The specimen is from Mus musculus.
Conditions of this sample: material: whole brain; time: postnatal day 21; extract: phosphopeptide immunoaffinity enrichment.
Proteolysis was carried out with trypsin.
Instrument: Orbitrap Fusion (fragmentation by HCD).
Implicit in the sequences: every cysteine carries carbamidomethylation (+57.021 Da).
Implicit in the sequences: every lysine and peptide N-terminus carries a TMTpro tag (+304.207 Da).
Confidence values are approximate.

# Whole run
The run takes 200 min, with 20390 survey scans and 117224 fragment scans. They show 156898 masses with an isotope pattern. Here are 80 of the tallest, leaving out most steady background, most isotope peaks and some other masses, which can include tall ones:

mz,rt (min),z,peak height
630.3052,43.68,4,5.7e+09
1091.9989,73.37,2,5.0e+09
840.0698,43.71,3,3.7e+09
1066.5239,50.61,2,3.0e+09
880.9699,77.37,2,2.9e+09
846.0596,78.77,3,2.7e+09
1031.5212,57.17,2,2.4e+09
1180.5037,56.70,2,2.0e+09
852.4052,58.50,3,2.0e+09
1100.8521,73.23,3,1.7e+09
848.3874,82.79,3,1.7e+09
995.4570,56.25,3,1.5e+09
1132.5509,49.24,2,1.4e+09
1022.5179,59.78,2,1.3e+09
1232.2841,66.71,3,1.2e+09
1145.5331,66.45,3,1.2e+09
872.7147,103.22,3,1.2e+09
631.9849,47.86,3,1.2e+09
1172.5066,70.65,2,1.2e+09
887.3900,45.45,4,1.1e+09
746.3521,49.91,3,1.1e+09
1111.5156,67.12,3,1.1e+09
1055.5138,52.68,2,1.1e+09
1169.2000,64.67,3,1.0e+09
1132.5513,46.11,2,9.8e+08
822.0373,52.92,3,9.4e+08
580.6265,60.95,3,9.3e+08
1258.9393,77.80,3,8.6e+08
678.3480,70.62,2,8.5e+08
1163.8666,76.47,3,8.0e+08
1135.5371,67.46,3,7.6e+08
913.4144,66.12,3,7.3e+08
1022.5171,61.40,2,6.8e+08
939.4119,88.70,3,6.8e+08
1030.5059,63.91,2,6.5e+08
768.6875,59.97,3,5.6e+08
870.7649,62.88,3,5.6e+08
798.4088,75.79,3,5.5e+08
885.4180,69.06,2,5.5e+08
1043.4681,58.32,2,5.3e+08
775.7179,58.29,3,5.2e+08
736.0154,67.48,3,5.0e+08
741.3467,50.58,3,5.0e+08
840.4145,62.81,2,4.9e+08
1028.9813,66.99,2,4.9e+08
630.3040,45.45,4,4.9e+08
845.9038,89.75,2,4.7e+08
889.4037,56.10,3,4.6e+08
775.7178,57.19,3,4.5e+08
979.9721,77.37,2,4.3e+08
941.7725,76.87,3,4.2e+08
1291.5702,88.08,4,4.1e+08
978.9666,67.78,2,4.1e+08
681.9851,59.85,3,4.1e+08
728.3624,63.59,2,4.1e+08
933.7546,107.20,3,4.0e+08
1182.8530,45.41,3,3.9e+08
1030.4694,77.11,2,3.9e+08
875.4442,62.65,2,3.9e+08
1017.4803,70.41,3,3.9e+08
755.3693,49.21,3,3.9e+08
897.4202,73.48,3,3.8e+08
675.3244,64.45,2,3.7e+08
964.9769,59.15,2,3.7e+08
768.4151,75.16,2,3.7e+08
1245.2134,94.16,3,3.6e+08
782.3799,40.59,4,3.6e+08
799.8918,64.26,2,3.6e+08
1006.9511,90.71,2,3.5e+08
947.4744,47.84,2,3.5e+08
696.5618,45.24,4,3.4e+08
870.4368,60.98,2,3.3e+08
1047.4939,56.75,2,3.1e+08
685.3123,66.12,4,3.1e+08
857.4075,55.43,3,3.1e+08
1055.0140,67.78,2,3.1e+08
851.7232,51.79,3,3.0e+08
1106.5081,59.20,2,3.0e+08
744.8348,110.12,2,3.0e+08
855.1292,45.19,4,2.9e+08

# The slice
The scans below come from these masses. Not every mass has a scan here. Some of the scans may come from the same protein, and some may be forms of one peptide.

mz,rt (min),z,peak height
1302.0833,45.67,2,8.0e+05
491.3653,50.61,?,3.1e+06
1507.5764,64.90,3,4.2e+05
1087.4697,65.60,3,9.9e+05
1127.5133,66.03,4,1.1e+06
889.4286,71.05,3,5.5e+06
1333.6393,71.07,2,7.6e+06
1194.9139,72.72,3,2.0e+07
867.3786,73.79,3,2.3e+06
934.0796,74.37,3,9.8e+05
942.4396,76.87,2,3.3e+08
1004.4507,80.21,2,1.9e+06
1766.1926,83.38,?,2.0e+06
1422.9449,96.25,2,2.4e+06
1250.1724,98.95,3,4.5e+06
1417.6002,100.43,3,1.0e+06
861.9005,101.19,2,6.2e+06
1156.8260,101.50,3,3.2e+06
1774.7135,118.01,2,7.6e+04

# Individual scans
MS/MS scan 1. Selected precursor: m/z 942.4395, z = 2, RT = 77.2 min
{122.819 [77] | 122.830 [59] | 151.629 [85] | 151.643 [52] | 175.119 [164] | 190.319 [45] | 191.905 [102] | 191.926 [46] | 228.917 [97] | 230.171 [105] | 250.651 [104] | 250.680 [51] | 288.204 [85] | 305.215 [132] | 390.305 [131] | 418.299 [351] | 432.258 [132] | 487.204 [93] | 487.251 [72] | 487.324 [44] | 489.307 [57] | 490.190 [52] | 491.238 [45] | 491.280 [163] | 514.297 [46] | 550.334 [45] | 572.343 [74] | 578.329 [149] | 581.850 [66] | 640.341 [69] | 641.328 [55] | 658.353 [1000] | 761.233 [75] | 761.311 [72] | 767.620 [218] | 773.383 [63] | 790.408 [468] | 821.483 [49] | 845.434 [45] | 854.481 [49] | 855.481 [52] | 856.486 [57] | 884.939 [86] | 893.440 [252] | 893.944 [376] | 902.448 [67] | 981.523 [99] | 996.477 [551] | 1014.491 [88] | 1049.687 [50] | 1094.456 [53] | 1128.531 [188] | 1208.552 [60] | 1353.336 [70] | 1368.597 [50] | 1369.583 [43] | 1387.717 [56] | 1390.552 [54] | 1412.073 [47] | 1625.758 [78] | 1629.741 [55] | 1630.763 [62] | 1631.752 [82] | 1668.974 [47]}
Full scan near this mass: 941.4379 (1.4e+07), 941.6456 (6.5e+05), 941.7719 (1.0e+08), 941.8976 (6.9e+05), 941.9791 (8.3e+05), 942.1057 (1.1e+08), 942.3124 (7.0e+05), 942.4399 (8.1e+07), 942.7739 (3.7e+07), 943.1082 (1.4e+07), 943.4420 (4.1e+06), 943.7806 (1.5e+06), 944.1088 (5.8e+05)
Identified fragments: {"175.119": "y1 +R", "288.204": "y2 +L", "432.258": "y4 +GS", "658.353": "y6 +PE", "773.383": "y7 +D", "1094.456": "y10 +PGS[Phospho]", "418.299": "b1 +I", "578.329": "b2 +C", "790.408": "b4 +PD", "640.341": "y6-H2O", "641.328": "y6-NH3", "996.477": "y10-H3PO4", "1208.552": "y12-H3PO4", "1368.597": "y13-H3PO4", "1128.531": "b8-H3PO4", "390.305": "a1", "550.334": "a2", "893.440": "prec-H3PO4^2+", "305.215": "tag ion", "893.944": "prec-H3PO4^2+ isotope"}
Top hit: ICPDPGS[Phospho]DPEGSLR
Assignment confidence: strong, 90%

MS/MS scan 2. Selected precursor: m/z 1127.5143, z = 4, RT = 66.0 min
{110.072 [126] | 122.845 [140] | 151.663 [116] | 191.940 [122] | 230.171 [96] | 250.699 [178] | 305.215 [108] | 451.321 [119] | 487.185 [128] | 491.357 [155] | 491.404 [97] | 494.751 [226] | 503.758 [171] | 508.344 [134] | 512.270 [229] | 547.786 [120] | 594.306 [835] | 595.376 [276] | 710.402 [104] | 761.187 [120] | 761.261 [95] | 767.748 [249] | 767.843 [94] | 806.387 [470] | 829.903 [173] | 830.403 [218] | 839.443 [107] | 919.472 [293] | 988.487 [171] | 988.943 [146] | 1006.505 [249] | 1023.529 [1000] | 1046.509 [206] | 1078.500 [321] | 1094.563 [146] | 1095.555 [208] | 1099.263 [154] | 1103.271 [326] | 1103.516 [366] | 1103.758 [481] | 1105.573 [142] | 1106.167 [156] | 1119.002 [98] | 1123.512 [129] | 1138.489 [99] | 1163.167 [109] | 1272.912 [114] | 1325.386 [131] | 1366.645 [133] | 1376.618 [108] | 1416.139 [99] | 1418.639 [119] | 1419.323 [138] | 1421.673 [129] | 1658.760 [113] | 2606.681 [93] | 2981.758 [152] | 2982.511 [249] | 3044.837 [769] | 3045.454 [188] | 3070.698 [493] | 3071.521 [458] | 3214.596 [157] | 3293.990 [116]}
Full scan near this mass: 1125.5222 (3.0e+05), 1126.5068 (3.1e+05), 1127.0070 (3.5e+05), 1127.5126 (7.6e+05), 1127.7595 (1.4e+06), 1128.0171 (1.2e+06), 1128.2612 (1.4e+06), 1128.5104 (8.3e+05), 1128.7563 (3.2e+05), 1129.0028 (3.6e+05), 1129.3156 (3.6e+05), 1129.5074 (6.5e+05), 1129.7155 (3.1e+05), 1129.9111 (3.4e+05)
Identified fragments: {"451.321": "y1 +K", "508.344": "y2 +G", "595.376": "y3 +S", "710.402": "y4 +D", "839.443": "y5 +E", "1023.529": "y7 +PS", "512.270": "y7^2+", "1094.563": "y8 +A", "547.786": "y8^2+", "829.903": "y14^2+", "594.306": "b3 +SSD", "806.387": "b5 +PD", "919.472": "b6 +L", "1006.505": "b7 +S", "1105.573": "b8 +V", "1421.673": "b11 +NSD", "1138.489": "b29^3+", "503.758": "y7-NH3^2+", "988.487": "b7-H2O", "110.072": "immonium H", "305.215": "tag ion", "830.403": "y14^2+ isotope"}
Top hit: SSDPDLSVNSDQESGVEDLSCRS[Phospho]PSGGEHAPSEDSGK
Assignment confidence: moderate, 70%
Close rivals: SSDPDLSVNSDQES[Phospho]GVEDLSCRSPSGGEHAPSEDSGK (very weak, 10%); SSDPDLSVNSDQESGVEDLS[Phospho]CRSPSGGEHAPSEDSGK (very weak, 10%)

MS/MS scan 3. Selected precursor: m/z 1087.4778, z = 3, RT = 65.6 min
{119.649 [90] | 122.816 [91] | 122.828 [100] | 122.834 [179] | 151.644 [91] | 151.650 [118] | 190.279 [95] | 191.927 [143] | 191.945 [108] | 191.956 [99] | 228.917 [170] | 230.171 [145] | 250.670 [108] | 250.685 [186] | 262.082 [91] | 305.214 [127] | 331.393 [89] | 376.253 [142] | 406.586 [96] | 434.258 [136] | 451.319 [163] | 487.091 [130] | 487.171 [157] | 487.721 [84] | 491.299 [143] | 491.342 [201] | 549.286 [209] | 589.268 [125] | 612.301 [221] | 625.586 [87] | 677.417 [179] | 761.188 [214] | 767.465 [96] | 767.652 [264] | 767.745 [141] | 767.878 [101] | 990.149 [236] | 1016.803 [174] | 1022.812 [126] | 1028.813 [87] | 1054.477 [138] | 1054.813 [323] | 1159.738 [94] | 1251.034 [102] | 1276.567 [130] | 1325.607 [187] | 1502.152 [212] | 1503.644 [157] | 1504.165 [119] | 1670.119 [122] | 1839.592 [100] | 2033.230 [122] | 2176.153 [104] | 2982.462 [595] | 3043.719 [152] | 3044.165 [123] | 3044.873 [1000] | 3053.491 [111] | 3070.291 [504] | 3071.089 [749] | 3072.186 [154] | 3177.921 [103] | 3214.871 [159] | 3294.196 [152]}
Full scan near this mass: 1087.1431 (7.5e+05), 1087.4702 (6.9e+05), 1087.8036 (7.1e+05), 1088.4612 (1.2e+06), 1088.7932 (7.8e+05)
Identified fragments: nothing assigned
Top hit: unknown

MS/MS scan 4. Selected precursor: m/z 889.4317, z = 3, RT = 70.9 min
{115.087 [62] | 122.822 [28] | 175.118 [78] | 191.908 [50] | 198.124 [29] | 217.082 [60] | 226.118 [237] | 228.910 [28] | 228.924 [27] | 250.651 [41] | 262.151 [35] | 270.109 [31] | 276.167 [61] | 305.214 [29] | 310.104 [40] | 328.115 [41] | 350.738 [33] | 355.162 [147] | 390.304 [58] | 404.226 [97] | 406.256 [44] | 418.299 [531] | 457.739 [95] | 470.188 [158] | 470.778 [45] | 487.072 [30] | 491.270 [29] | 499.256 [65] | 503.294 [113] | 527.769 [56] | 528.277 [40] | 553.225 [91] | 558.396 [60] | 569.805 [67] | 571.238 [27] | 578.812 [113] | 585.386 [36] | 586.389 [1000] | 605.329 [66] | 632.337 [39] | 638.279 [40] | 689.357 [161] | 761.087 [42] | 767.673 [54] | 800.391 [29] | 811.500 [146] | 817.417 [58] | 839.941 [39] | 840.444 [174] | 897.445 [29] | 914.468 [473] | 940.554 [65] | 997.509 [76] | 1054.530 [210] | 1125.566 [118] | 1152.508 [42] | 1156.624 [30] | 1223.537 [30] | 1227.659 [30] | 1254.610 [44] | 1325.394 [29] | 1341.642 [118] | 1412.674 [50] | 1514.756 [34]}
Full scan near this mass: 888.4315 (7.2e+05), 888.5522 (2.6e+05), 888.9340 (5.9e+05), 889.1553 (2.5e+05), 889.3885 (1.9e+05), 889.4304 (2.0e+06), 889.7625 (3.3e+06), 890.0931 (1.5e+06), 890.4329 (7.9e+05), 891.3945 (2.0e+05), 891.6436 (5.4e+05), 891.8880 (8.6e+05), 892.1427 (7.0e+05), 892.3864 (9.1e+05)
Identified fragments: {"175.118": "y1 +R", "276.167": "y2 +T", "404.226": "y3 +Q", "503.294": "y4 +V", "632.337": "y5 +E", "689.357": "y6 +G", "817.417": "y7 +Q", "914.468": "y8 +P", "457.739": "y8^2+", "1152.508": "y10 +GT[Phospho]", "1223.537": "y11 +A", "418.299": "b1 +L", "586.389": "b3 +PA", "811.500": "b5 +PQ", "1156.624": "b8 +EDT", "1227.659": "b9 +A", "1514.756": "b12 +SEA", "800.391": "y7-NH3", "897.445": "y8-NH3", "997.509": "y9-H3PO4", "499.256": "y9-H3PO4^2+", "1054.530": "y10-H3PO4", "527.769": "y10-H3PO4^2+", "1125.566": "y11-H3PO4", "1254.610": "y12-H3PO4", "1341.642": "y13-H3PO4", "1412.674": "y14-H3PO4", "390.304": "a1", "558.396": "a3", "198.124": "internal-PQ-CO", "217.082": "internal-DT", "226.118": "internal-PQ", "355.162": "internal-PQE", "470.188": "internal-PQED", "571.238": "internal-PQEDT", "638.279": "internal-PAPQED", "305.214": "tag ion"}
Top hit: LPAPQEDTASEAGT[Phospho]PQGEVQTR
Assignment confidence: very strong, 99%

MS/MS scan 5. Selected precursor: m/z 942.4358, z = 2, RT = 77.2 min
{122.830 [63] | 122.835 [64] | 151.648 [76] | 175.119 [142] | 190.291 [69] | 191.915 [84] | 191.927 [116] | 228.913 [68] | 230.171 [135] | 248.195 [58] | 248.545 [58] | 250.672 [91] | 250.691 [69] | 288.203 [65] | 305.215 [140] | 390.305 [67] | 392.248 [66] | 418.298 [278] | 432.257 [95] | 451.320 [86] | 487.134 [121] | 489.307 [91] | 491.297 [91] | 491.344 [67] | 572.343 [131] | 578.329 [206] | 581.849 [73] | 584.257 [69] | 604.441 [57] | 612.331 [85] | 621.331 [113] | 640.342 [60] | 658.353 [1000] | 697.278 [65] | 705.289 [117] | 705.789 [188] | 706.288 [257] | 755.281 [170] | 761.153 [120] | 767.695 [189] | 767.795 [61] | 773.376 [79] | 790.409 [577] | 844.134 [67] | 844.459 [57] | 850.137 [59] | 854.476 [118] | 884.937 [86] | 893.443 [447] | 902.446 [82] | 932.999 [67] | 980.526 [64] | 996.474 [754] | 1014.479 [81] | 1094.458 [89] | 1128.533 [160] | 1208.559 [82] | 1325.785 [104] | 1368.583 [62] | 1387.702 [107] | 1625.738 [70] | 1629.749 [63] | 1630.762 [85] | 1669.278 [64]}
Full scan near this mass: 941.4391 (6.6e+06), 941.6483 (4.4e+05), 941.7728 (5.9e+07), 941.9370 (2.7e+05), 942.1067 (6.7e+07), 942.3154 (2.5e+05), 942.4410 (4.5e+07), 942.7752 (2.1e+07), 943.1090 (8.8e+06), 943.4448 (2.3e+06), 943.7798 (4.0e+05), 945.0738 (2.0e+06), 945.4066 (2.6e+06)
The same precursor as scan 1 and at about the same time. The peaks in common include scan 1's b2, b4, y1, y2, y4, y6, y7 and y10.
Identified fragments: {"175.119": "y1 +R", "288.203": "y2 +L", "432.257": "y4 +GS", "658.353": "y6 +PE", "773.376": "y7 +D", "1094.458": "y10 +PGS[Phospho]", "418.298": "b1 +I", "578.329": "b2 +C", "790.409": "b4 +PD", "640.342": "y6-H2O", "996.474": "y10-H3PO4", "1208.559": "y12-H3PO4", "1368.583": "y13-H3PO4", "1128.533": "b8-H3PO4", "390.305": "a1", "893.443": "prec-H3PO4^2+", "305.215": "tag ion"}
Top hit: ICPDPGS[Phospho]DPEGSLR
Assignment confidence: very strong, 99%

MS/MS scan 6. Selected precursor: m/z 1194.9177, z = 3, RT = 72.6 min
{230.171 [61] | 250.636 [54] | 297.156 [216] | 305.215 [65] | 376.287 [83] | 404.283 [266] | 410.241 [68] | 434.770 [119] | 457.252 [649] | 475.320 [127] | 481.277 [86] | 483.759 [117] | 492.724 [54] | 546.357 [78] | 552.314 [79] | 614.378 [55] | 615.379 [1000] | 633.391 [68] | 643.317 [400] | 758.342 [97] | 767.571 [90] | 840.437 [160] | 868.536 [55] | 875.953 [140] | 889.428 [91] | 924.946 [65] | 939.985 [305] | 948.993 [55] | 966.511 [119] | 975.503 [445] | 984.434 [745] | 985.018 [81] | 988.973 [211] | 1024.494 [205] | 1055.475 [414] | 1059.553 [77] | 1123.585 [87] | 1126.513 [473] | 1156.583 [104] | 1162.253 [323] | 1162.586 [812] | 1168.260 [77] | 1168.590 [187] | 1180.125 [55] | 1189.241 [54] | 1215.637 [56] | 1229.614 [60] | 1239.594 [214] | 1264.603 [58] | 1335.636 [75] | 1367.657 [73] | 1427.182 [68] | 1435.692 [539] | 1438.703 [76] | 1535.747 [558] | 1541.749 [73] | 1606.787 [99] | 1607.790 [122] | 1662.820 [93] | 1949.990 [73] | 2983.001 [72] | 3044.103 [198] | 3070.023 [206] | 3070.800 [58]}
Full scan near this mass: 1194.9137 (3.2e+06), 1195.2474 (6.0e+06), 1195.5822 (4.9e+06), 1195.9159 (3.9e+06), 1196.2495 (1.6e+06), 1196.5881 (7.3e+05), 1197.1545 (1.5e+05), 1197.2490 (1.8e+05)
Identified fragments: {"457.252": "y5", "643.317": "y7 +AD", "758.342": "y8 +D", "984.434": "y10 +PE", "492.724": "y10^2+", "1055.475": "y11 +A", "1126.513": "y12 +A", "1239.594": "y13 +L", "1367.657": "y14 +Q", "1438.703": "y15 +A", "1535.747": "y16 +P", "1606.787": "y17 +A", "1435.692": "y29^2+", "404.283": "b1 +V", "475.320": "b2 +A", "546.357": "b3 +A", "966.511": "b6 +S[Phospho]PR", "483.759": "b6^2+", "889.428": "b14^2+", "924.946": "b15^2+ +A", "988.973": "b16^2+ +Q", "1024.494": "b17^2+ +A", "1427.182": "y29-NH3^2+", "615.379": "b4-H3PO4", "868.536": "b6-H3PO4", "434.770": "b6-H3PO4^2+", "840.437": "b14-H3PO4^2+", "875.953": "b15-H3PO4^2+", "939.985": "b16-H3PO4^2+", "1949.990": "b17-H3PO4", "975.503": "b17-H3PO4^2+", "1059.553": "b19-H3PO4^2+", "1123.585": "b20-H3PO4^2+", "1180.125": "b21-H3PO4^2+", "1215.637": "b22-H3PO4^2+", "376.287": "a1", "1162.253": "prec-H3PO4^3+", "1189.241": "prec-NH3^3+", "297.156": "internal-QAP", "410.241": "internal-PAQL", "481.277": "internal-PAQLA", "552.314": "internal-PAQLAA", "305.215": "tag ion", "1162.586": "prec-H3PO4^3+ isotope", "1607.790": "y17 isotope"}
Top hit: VAAS[Phospho]PRPGAEEQAEAQAPAQLAAPEDADAGGPR
Assignment confidence: very strong, 99%

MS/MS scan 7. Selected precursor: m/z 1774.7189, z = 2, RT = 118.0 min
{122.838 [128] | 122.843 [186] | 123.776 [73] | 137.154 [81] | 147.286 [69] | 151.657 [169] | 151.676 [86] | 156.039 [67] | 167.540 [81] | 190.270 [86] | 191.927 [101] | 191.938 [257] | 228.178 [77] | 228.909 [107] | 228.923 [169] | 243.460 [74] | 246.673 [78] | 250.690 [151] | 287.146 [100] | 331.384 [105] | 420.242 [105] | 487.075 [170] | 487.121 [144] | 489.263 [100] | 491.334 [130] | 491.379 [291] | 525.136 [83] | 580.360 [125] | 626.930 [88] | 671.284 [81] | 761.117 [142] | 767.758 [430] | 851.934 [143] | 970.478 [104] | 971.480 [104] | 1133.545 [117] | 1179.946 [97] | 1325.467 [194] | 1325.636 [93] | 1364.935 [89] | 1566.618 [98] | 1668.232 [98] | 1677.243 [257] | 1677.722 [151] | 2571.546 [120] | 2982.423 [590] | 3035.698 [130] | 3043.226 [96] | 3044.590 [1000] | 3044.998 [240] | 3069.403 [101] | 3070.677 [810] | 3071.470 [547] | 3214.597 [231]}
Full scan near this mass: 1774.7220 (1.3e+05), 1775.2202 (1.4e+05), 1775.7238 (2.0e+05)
Identified fragments: {"580.360": "y2 +EK", "970.478": "y5 +CTE", "1133.545": "y6 +Y", "420.242": "b1 +D", "489.263": "b2-H3PO4", "971.480": "y5 isotope"}
Top hit: DS[Phospho]DEGS[Phospho]EEEFFDAHENLYCTEEK
Assignment confidence: weak, 55%

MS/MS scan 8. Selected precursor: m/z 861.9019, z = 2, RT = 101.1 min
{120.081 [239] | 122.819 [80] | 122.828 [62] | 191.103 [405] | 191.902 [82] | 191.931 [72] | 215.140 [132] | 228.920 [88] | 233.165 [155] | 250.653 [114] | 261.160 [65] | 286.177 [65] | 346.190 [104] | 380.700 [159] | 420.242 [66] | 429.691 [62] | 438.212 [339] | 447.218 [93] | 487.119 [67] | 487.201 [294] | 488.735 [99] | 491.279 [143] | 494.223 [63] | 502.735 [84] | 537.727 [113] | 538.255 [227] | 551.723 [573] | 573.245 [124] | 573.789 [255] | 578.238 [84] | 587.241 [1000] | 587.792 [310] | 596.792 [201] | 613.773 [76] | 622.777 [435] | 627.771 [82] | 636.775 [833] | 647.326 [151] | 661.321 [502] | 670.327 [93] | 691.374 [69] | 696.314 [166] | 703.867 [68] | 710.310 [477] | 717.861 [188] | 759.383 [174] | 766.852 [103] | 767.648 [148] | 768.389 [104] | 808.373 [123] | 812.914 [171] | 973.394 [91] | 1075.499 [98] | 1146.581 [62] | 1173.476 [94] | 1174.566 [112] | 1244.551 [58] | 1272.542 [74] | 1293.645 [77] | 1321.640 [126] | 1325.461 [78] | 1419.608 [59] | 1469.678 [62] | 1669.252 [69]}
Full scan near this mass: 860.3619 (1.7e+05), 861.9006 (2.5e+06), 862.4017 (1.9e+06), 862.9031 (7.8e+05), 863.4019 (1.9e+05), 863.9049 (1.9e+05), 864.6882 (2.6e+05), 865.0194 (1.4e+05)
Identified fragments: {"191.103": "y2 +TA", "420.242": "b1 +D", "691.374": "b3 +RD", "973.394": "b5 +S[Phospho]D", "551.723": "b6^2+ +E", "1173.476": "b7 +A", "587.241": "b7^2+", "1272.542": "b8 +V", "636.775": "b8^2+", "1419.608": "b9 +F", "710.310": "b9^2+", "766.852": "b10^2+ +L", "286.177": "y3-H2O", "502.735": "b6-H3PO4^2+", "1075.499": "b7-H3PO4", "538.255": "b7-H3PO4^2+", "578.238": "b7-H2O^2+", "1174.566": "b8-H3PO4", "587.792": "b8-H3PO4^2+", "627.771": "b8-H2O^2+", "1321.640": "b9-H3PO4", "661.321": "b9-H3PO4^2+", "717.861": "b10-H3PO4^2+", "768.389": "b11-H3PO4^2+", "808.373": "b11-H2O^2+", "1244.551": "a8", "812.914": "prec-H3PO4^2+", "215.140": "internal-LT", "233.165": "internal-FL-CO", "261.160": "internal-FL", "120.081": "immonium F"}
Top hit: DRDS[Phospho]DEAVFLTA
Assignment confidence: very strong, 99%

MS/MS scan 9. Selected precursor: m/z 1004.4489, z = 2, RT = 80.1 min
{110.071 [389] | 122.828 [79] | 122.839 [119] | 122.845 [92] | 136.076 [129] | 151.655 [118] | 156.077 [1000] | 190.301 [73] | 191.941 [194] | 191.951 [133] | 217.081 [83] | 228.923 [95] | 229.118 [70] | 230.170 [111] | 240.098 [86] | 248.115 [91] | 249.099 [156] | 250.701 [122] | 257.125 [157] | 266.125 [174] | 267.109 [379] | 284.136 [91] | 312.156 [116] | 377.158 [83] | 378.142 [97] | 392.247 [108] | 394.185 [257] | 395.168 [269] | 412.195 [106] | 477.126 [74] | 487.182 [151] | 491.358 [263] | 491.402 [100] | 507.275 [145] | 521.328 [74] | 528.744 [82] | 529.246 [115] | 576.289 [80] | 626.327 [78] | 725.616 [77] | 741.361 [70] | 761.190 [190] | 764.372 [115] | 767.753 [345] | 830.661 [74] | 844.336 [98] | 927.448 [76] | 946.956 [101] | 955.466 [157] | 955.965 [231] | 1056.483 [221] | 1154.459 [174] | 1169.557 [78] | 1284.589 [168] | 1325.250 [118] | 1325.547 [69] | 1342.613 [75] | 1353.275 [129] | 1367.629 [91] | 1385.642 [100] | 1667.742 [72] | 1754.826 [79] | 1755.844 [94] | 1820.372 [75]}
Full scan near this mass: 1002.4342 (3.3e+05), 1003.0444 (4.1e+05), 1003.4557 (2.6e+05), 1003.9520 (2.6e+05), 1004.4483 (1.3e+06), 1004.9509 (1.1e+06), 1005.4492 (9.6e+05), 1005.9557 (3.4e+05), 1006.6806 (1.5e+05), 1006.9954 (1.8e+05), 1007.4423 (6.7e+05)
Identified fragments: {"156.077": "y1 +H", "284.136": "y2 +Q", "412.195": "y3 +Q", "626.327": "y5 +TI", "741.361": "y6 +D", "392.247": "b1 +S", "507.275": "b2 +D", "1154.459": "b7", "266.125": "y2-H2O", "267.109": "y2-NH3", "394.185": "y3-H2O", "395.168": "y3-NH3", "764.372": "b5-H3PO4", "844.336": "b5-H2O", "927.448": "b6-H3PO4", "1056.483": "b7-H3PO4", "1169.557": "b8-H3PO4", "1284.589": "b9-H3PO4", "1385.642": "b10-H3PO4", "955.466": "prec-H3PO4^2+", "217.081": "internal-DT", "229.118": "internal-LD", "257.125": "internal-QQ", "110.071": "immonium H", "136.076": "immonium Y", "955.965": "prec-H3PO4^2+ isotope"}
Top hit: SDS[Phospho]STYELDTIQQH
Assignment confidence: moderate, 80%
Close rivals: SDSS[Phospho]TYELDTIQQH (very weak, 10%); SDSST[Phospho]YELDTIQQH (very weak, 5%)

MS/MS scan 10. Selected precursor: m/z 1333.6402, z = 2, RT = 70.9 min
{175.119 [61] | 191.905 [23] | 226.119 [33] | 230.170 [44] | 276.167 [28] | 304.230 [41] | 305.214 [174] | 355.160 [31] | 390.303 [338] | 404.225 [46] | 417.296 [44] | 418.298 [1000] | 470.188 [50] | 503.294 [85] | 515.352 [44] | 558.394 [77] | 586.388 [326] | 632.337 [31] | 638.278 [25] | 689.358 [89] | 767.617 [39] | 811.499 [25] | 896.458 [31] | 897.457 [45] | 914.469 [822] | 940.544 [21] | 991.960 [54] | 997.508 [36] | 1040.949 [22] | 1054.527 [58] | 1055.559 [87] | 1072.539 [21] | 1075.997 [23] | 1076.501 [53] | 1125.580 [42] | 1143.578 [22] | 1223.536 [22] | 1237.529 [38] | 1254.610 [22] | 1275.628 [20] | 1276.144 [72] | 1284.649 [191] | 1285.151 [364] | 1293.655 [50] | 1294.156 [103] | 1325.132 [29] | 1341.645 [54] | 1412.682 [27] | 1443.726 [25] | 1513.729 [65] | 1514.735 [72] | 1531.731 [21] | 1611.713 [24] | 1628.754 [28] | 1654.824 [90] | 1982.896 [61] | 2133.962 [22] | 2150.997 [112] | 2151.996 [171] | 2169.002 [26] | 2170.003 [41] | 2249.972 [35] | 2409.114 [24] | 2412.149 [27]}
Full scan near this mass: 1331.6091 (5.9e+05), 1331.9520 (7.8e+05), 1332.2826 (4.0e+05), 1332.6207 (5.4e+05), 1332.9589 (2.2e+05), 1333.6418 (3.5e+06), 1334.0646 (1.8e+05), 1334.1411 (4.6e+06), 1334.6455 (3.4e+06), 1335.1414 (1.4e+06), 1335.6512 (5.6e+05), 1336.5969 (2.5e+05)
The same neutral mass as scan 4, at another charge and at about the same time. The peaks in common include scan 4's y1, y2, y3, y4, y5, y6, y8 and y11.
Identified fragments: {"175.119": "y1 +R", "276.167": "y2 +T", "404.225": "y3 +Q", "503.294": "y4 +V", "632.337": "y5 +E", "689.358": "y6 +G", "914.469": "y8 +PQ", "1223.536": "y11 +AGT[Phospho]", "1611.713": "y15", "1040.949": "y19^2+", "418.298": "b1 +L", "515.352": "b2 +P", "586.388": "b3 +A", "811.499": "b5 +PQ", "940.544": "b6 +E", "1055.559": "b7 +D", "1443.726": "b11", "896.458": "y8-H2O", "997.508": "y9-H3PO4", "1054.527": "y10-H3PO4", "1254.610": "y12-H3PO4", "1341.645": "y13-H3PO4", "1412.682": "y14-H3PO4", "1513.729": "y15-H3PO4", "1628.754": "y16-H3PO4", "1982.896": "y19-H3PO4", "991.960": "y19-H3PO4^2+", "2150.997": "y21-H3PO4", "1075.997": "y21-H3PO4^2+", "1654.824": "b14-H3PO4", "390.303": "a1", "558.394": "a3", "1284.649": "prec-H3PO4^2+", "1325.132": "prec-NH3^2+", "226.119": "internal-PQ", "355.160": "internal-PQE", "470.188": "internal-PQED", "638.278": "internal-PAPQED", "305.214": "tag ion", "1076.501": "y21-H3PO4^2+ isotope", "1285.151": "prec-H3PO4^2+ isotope", "1514.735": "y15-H3PO4 isotope", "2151.996": "y21-H3PO4 isotope"}
Top hit: LPAPQEDTASEAGT[Phospho]PQGEVQTR
Assignment confidence: very strong, 99%

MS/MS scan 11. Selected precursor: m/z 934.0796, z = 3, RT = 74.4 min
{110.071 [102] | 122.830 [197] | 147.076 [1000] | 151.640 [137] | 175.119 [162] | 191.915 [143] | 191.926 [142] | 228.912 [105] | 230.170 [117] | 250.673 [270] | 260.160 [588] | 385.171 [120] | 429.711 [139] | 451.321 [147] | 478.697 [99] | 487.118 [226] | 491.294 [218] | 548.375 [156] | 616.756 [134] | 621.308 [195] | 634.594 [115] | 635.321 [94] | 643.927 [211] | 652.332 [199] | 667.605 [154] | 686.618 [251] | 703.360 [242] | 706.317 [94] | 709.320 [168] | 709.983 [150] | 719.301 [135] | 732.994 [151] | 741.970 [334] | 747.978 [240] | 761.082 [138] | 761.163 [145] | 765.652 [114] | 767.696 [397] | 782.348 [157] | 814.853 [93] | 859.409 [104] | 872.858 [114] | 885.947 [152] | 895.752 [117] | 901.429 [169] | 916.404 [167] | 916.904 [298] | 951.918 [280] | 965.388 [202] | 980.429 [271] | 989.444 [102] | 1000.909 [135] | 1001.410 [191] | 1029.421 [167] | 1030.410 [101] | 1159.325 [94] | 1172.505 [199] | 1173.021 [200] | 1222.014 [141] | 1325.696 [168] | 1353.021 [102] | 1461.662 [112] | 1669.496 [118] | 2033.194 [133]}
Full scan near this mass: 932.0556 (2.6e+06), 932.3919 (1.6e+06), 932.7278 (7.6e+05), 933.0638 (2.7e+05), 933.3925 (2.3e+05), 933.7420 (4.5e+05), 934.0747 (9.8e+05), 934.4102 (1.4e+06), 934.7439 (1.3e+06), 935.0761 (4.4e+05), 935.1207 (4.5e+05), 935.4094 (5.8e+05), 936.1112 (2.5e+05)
Identified fragments: {"147.076": "y1 +Q", "260.160": "y2 +L", "652.332": "b3 +SME", "478.697": "b5^2+ +HS[Phospho]", "616.756": "b7^2+ +FE", "814.853": "b11^2+", "965.388": "b14^2+ +DGE", "1000.909": "b15^2+ +A", "1029.421": "b16^2+ +G", "429.711": "b5-H3PO4^2+", "916.404": "b14-H3PO4^2+", "951.918": "b15-H3PO4^2+", "980.429": "b16-H3PO4^2+", "1172.505": "b20-H3PO4^2+", "901.429": "prec-H3PO4^3+", "385.171": "internal-PSAE", "110.071": "immonium H", "916.904": "b14-H3PO4^2+ isotope", "1001.410": "b15^2+ isotope"}
Top hit: SMEHS[Phospho]FETASHDGEAGPSAEVLQ
Assignment confidence: strong, 90%

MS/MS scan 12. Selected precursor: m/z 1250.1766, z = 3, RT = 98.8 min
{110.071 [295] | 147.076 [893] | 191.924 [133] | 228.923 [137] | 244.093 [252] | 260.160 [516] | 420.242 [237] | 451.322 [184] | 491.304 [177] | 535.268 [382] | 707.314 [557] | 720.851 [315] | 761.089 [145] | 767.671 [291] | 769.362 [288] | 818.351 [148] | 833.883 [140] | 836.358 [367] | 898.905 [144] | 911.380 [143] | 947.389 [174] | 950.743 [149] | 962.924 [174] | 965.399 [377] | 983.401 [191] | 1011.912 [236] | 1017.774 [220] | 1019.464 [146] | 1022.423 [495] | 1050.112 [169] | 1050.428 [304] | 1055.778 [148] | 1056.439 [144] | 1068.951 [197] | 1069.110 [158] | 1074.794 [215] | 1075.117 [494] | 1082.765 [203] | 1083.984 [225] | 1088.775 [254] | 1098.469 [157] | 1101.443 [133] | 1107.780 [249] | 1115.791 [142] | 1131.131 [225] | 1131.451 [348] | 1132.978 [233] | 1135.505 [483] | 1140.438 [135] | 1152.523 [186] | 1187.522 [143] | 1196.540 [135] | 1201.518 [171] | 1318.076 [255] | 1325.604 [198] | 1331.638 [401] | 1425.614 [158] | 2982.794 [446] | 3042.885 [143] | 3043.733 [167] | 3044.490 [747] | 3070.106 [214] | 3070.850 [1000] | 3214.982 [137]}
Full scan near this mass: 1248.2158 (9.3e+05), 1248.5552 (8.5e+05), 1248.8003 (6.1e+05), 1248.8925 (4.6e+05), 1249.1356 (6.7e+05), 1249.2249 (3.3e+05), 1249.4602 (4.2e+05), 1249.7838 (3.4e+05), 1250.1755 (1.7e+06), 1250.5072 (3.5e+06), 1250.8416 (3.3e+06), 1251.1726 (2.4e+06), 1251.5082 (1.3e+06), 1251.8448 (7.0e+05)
Identified fragments: {"147.076": "y1 +Q", "260.160": "y2 +L", "818.351": "y8", "420.242": "b1 +D", "535.268": "b2 +D", "707.314": "b4 +GD", "836.358": "b5 +E", "965.399": "b6 +E", "1022.423": "b7 +G", "1135.505": "b8 +L", "947.389": "b6-H2O", "1331.638": "b10-H3PO4", "1011.912": "b15-H3PO4^2+", "1132.978": "b17-H3PO4^2+", "244.093": "internal-DGA", "110.071": "immonium H"}
Top hit: DDGDEEGLLT[Phospho]HS[Phospho]EEELEHSQDTDAEDGALQ
Assignment confidence: strong, 90%

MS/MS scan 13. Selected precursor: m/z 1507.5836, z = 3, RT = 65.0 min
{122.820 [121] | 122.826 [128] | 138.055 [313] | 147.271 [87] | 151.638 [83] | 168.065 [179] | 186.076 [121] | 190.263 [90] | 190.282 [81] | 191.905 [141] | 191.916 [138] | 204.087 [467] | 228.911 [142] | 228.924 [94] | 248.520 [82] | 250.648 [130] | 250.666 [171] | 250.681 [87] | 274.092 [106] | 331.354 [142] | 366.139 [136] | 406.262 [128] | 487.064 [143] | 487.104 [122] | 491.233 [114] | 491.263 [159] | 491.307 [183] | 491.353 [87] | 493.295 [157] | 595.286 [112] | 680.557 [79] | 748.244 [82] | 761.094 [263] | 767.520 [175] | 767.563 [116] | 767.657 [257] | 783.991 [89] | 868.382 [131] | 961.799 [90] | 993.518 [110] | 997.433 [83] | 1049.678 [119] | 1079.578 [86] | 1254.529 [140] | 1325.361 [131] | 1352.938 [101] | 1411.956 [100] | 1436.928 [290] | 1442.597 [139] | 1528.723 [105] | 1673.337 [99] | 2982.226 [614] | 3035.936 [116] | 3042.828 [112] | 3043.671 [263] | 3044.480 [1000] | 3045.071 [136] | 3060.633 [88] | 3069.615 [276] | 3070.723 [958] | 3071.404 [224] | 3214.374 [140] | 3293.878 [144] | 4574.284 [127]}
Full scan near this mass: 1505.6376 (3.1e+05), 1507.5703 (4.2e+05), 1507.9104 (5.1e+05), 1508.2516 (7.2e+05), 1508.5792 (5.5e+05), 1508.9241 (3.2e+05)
Identified fragments: nothing assigned
Top hit: none found

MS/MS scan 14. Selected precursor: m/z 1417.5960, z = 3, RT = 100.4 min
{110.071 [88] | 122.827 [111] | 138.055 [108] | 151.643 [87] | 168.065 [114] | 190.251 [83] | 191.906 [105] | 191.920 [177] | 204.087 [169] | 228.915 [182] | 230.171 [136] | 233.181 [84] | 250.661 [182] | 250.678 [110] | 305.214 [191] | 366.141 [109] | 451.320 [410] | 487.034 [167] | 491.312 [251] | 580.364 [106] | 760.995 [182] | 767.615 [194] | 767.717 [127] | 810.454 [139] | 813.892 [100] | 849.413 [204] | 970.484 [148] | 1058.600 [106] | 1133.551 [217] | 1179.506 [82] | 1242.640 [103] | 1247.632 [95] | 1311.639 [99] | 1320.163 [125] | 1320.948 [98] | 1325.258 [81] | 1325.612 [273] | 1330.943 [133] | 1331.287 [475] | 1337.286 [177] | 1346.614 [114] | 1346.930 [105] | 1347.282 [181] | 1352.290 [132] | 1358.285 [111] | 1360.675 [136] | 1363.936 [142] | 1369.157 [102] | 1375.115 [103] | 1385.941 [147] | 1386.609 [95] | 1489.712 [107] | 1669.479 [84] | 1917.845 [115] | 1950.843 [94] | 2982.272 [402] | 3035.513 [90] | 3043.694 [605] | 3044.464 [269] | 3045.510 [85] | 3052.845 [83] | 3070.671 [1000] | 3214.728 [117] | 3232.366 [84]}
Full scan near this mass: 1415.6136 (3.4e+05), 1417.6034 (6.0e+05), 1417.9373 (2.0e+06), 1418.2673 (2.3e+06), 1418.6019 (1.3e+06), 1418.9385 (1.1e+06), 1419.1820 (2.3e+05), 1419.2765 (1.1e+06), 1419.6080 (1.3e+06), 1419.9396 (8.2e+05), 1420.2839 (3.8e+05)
Identified fragments: {"451.320": "y1 +K", "580.364": "y2 +E", "810.454": "y4 +TE", "970.484": "y5 +C", "1133.551": "y6 +Y", "1360.675": "y8 +NL", "1489.712": "y9 +E", "813.892": "y10^2+ +H", "849.413": "y11^2+ +A", "1386.609": "b9-H2O", "110.071": "immonium H", "305.214": "tag ion"}
Top hit: M[Oxidation]QS[Phospho]IARDSDEGS[Phospho]EEEFFDAHENLYCTEEK
Assignment confidence: weak, 45%
Close rivals: M[Oxidation]QS[Phospho]IARDS[Phospho]DEGSEEEFFDAHENLYCTEEK (very weak, 35%); M[Oxidation]QSIARDS[Phospho]DEGS[Phospho]EEEFFDAHENLYCTEEK (very weak, 10%)

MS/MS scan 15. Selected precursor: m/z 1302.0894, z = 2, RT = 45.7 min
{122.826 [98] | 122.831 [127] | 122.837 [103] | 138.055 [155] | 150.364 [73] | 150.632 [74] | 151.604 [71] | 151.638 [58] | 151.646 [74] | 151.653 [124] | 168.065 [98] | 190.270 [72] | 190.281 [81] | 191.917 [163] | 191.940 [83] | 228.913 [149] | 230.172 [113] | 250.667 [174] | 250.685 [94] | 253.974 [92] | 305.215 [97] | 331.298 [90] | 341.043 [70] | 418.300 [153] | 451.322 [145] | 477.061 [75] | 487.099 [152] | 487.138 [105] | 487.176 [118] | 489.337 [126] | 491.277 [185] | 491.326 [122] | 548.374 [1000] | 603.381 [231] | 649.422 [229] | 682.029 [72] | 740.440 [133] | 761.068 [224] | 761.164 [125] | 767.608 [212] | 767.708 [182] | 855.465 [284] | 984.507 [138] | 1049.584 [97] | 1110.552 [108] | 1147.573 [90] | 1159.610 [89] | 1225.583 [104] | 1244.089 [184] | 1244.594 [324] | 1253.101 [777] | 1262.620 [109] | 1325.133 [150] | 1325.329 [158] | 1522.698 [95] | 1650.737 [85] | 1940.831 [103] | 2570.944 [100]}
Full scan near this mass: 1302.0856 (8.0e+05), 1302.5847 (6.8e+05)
Identified fragments: {"451.322": "y1 +K", "548.374": "y2 +P", "649.422": "y3 +T", "418.300": "b1 +L", "489.337": "b2 +A", "603.381": "b3 +N", "740.440": "b4 +H", "855.465": "b5 +D", "984.507": "b6 +E", "1147.573": "y7-H2O", "1262.620": "y8-H2O", "1650.737": "y12-H3PO4", "1110.552": "b8-H3PO4", "1225.583": "b9-H3PO4", "1253.101": "prec-H3PO4^2+", "305.215": "tag ion"}
Top hit: LANHDEGS[Phospho]DDEEEETPK
Assignment confidence: moderate, 70%
Close rivals: LANHDEGSDDEEEET[Phospho]PK (very weak, 25%)

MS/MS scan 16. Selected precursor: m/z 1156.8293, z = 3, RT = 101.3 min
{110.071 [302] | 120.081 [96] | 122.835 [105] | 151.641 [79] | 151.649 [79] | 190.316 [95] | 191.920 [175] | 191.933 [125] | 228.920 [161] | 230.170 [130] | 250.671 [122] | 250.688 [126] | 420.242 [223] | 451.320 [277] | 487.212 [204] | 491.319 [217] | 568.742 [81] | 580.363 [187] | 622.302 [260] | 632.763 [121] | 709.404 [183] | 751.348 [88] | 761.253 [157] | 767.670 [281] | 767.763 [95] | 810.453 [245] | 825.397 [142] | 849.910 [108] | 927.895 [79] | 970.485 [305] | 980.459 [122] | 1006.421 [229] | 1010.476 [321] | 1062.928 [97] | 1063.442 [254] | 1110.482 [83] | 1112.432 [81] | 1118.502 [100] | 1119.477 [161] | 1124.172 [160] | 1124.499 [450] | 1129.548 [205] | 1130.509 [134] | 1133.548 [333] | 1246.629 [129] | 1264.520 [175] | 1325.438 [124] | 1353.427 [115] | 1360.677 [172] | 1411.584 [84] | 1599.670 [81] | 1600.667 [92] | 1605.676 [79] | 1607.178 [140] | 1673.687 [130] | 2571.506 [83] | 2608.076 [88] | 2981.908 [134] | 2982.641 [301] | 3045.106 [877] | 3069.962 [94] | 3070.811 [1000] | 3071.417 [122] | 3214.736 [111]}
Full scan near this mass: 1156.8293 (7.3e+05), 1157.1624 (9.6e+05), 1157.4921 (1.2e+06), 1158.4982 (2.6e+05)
Identified fragments: {"451.320": "y1 +K", "580.363": "y2 +E", "709.404": "y3 +E", "810.453": "y4 +T", "970.485": "y5 +C", "1133.548": "y6 +Y", "1246.629": "y7 +L", "1360.677": "y8 +N", "980.459": "y13^2+", "420.242": "b1 +D", "622.302": "b3 +SD", "751.348": "b4 +E", "1006.421": "b7-H3PO4", "1264.520": "b9-H3PO4", "1411.584": "b10-H3PO4", "1673.687": "b12-H3PO4", "1062.928": "b16-H3PO4^2+", "1119.477": "b17-H3PO4^2+", "1124.172": "prec-H3PO4^3+", "110.071": "immonium H", "120.081": "immonium F", "1124.499": "prec-H3PO4^3+ isotope"}
Top hit: DSDEGS[Phospho]EEEFFDAHENLYCTEEK
Assignment confidence: very strong, 99%

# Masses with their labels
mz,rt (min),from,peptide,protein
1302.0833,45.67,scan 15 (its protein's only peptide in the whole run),LANHDEGS[Phospho]DDEEEETPK (site uncertain),Cc2d1a (rests on one peptide)
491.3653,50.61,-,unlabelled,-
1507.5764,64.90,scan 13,unlabelled,-
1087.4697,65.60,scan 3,unlabelled,-
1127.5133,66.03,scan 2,SSDPDLSVNSDQESGVEDLSCRS[Phospho]PSGGEHAPSEDSGK (site uncertain),Mtmr7
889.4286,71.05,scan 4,LPAPQEDTASEAGT[Phospho]PQGEVQTR,Raly
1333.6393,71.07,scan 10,LPAPQEDTASEAGT[Phospho]PQGEVQTR,Raly
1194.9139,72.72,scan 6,VAAS[Phospho]PRPGAEEQAEAQAPAQLAAPEDADAGGPR,Gtf3c1
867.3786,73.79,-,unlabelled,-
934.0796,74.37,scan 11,SMEHS[Phospho]FETASHDGEAGPSAEVLQ,Nacc1
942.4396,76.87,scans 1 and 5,ICPDPGS[Phospho]DPEGSLR,Gtf3c1
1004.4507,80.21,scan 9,SDS[Phospho]STYELDTIQQH (site uncertain),Pitpnm2
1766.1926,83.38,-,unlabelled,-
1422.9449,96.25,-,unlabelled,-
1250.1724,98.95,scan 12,DDGDEEGLLT[Phospho]HS[Phospho]EEELEHSQDTDAEDGALQ,Raly
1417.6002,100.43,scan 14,M[Oxidation]QS[Phospho]IARDSDEGS[Phospho]EEEFFDAHENLYCTEEK (site uncertain),Pitpnm2
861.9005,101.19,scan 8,DRDS[Phospho]DEAVFLTA,Mtmr7
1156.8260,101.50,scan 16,DSDEGS[Phospho]EEEFFDAHENLYCTEEK,Pitpnm2
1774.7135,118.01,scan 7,DS[Phospho]DEGS[Phospho]EEEFFDAHENLYCTEEK (uncertain),"Pitpnm2, if the peptide is right"

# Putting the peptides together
- Scans 1, 5 and 6: 2 peptides of General transcription factor 3C polypeptide 1 (Gtf3c1, Q8K284). These scans cover residues 1057-1070 and 1887-1919 of its 2101 residues.
- Scans 2 and 8: 2 peptides of Phosphatidylinositol-3-phosphate phosphatase MTMR7 (Mtmr7, Q9Z2C9). These scans cover residues 612-660 of its 660 residues.
- Scans 4, 10 and 12: 2 peptides of RNA-binding protein Raly (Raly, Q64012). These scans cover residues 261-312 of its 312 residues.
- Scans 9, 14 and 16: 3 peptides of Membrane-associated phosphatidylinositol transfer protein 2 (Pitpnm2, Q6ZPQ6). These scans cover residues 327-355 and 652-665 of its 1335 residues. Scan 7 may belong here too.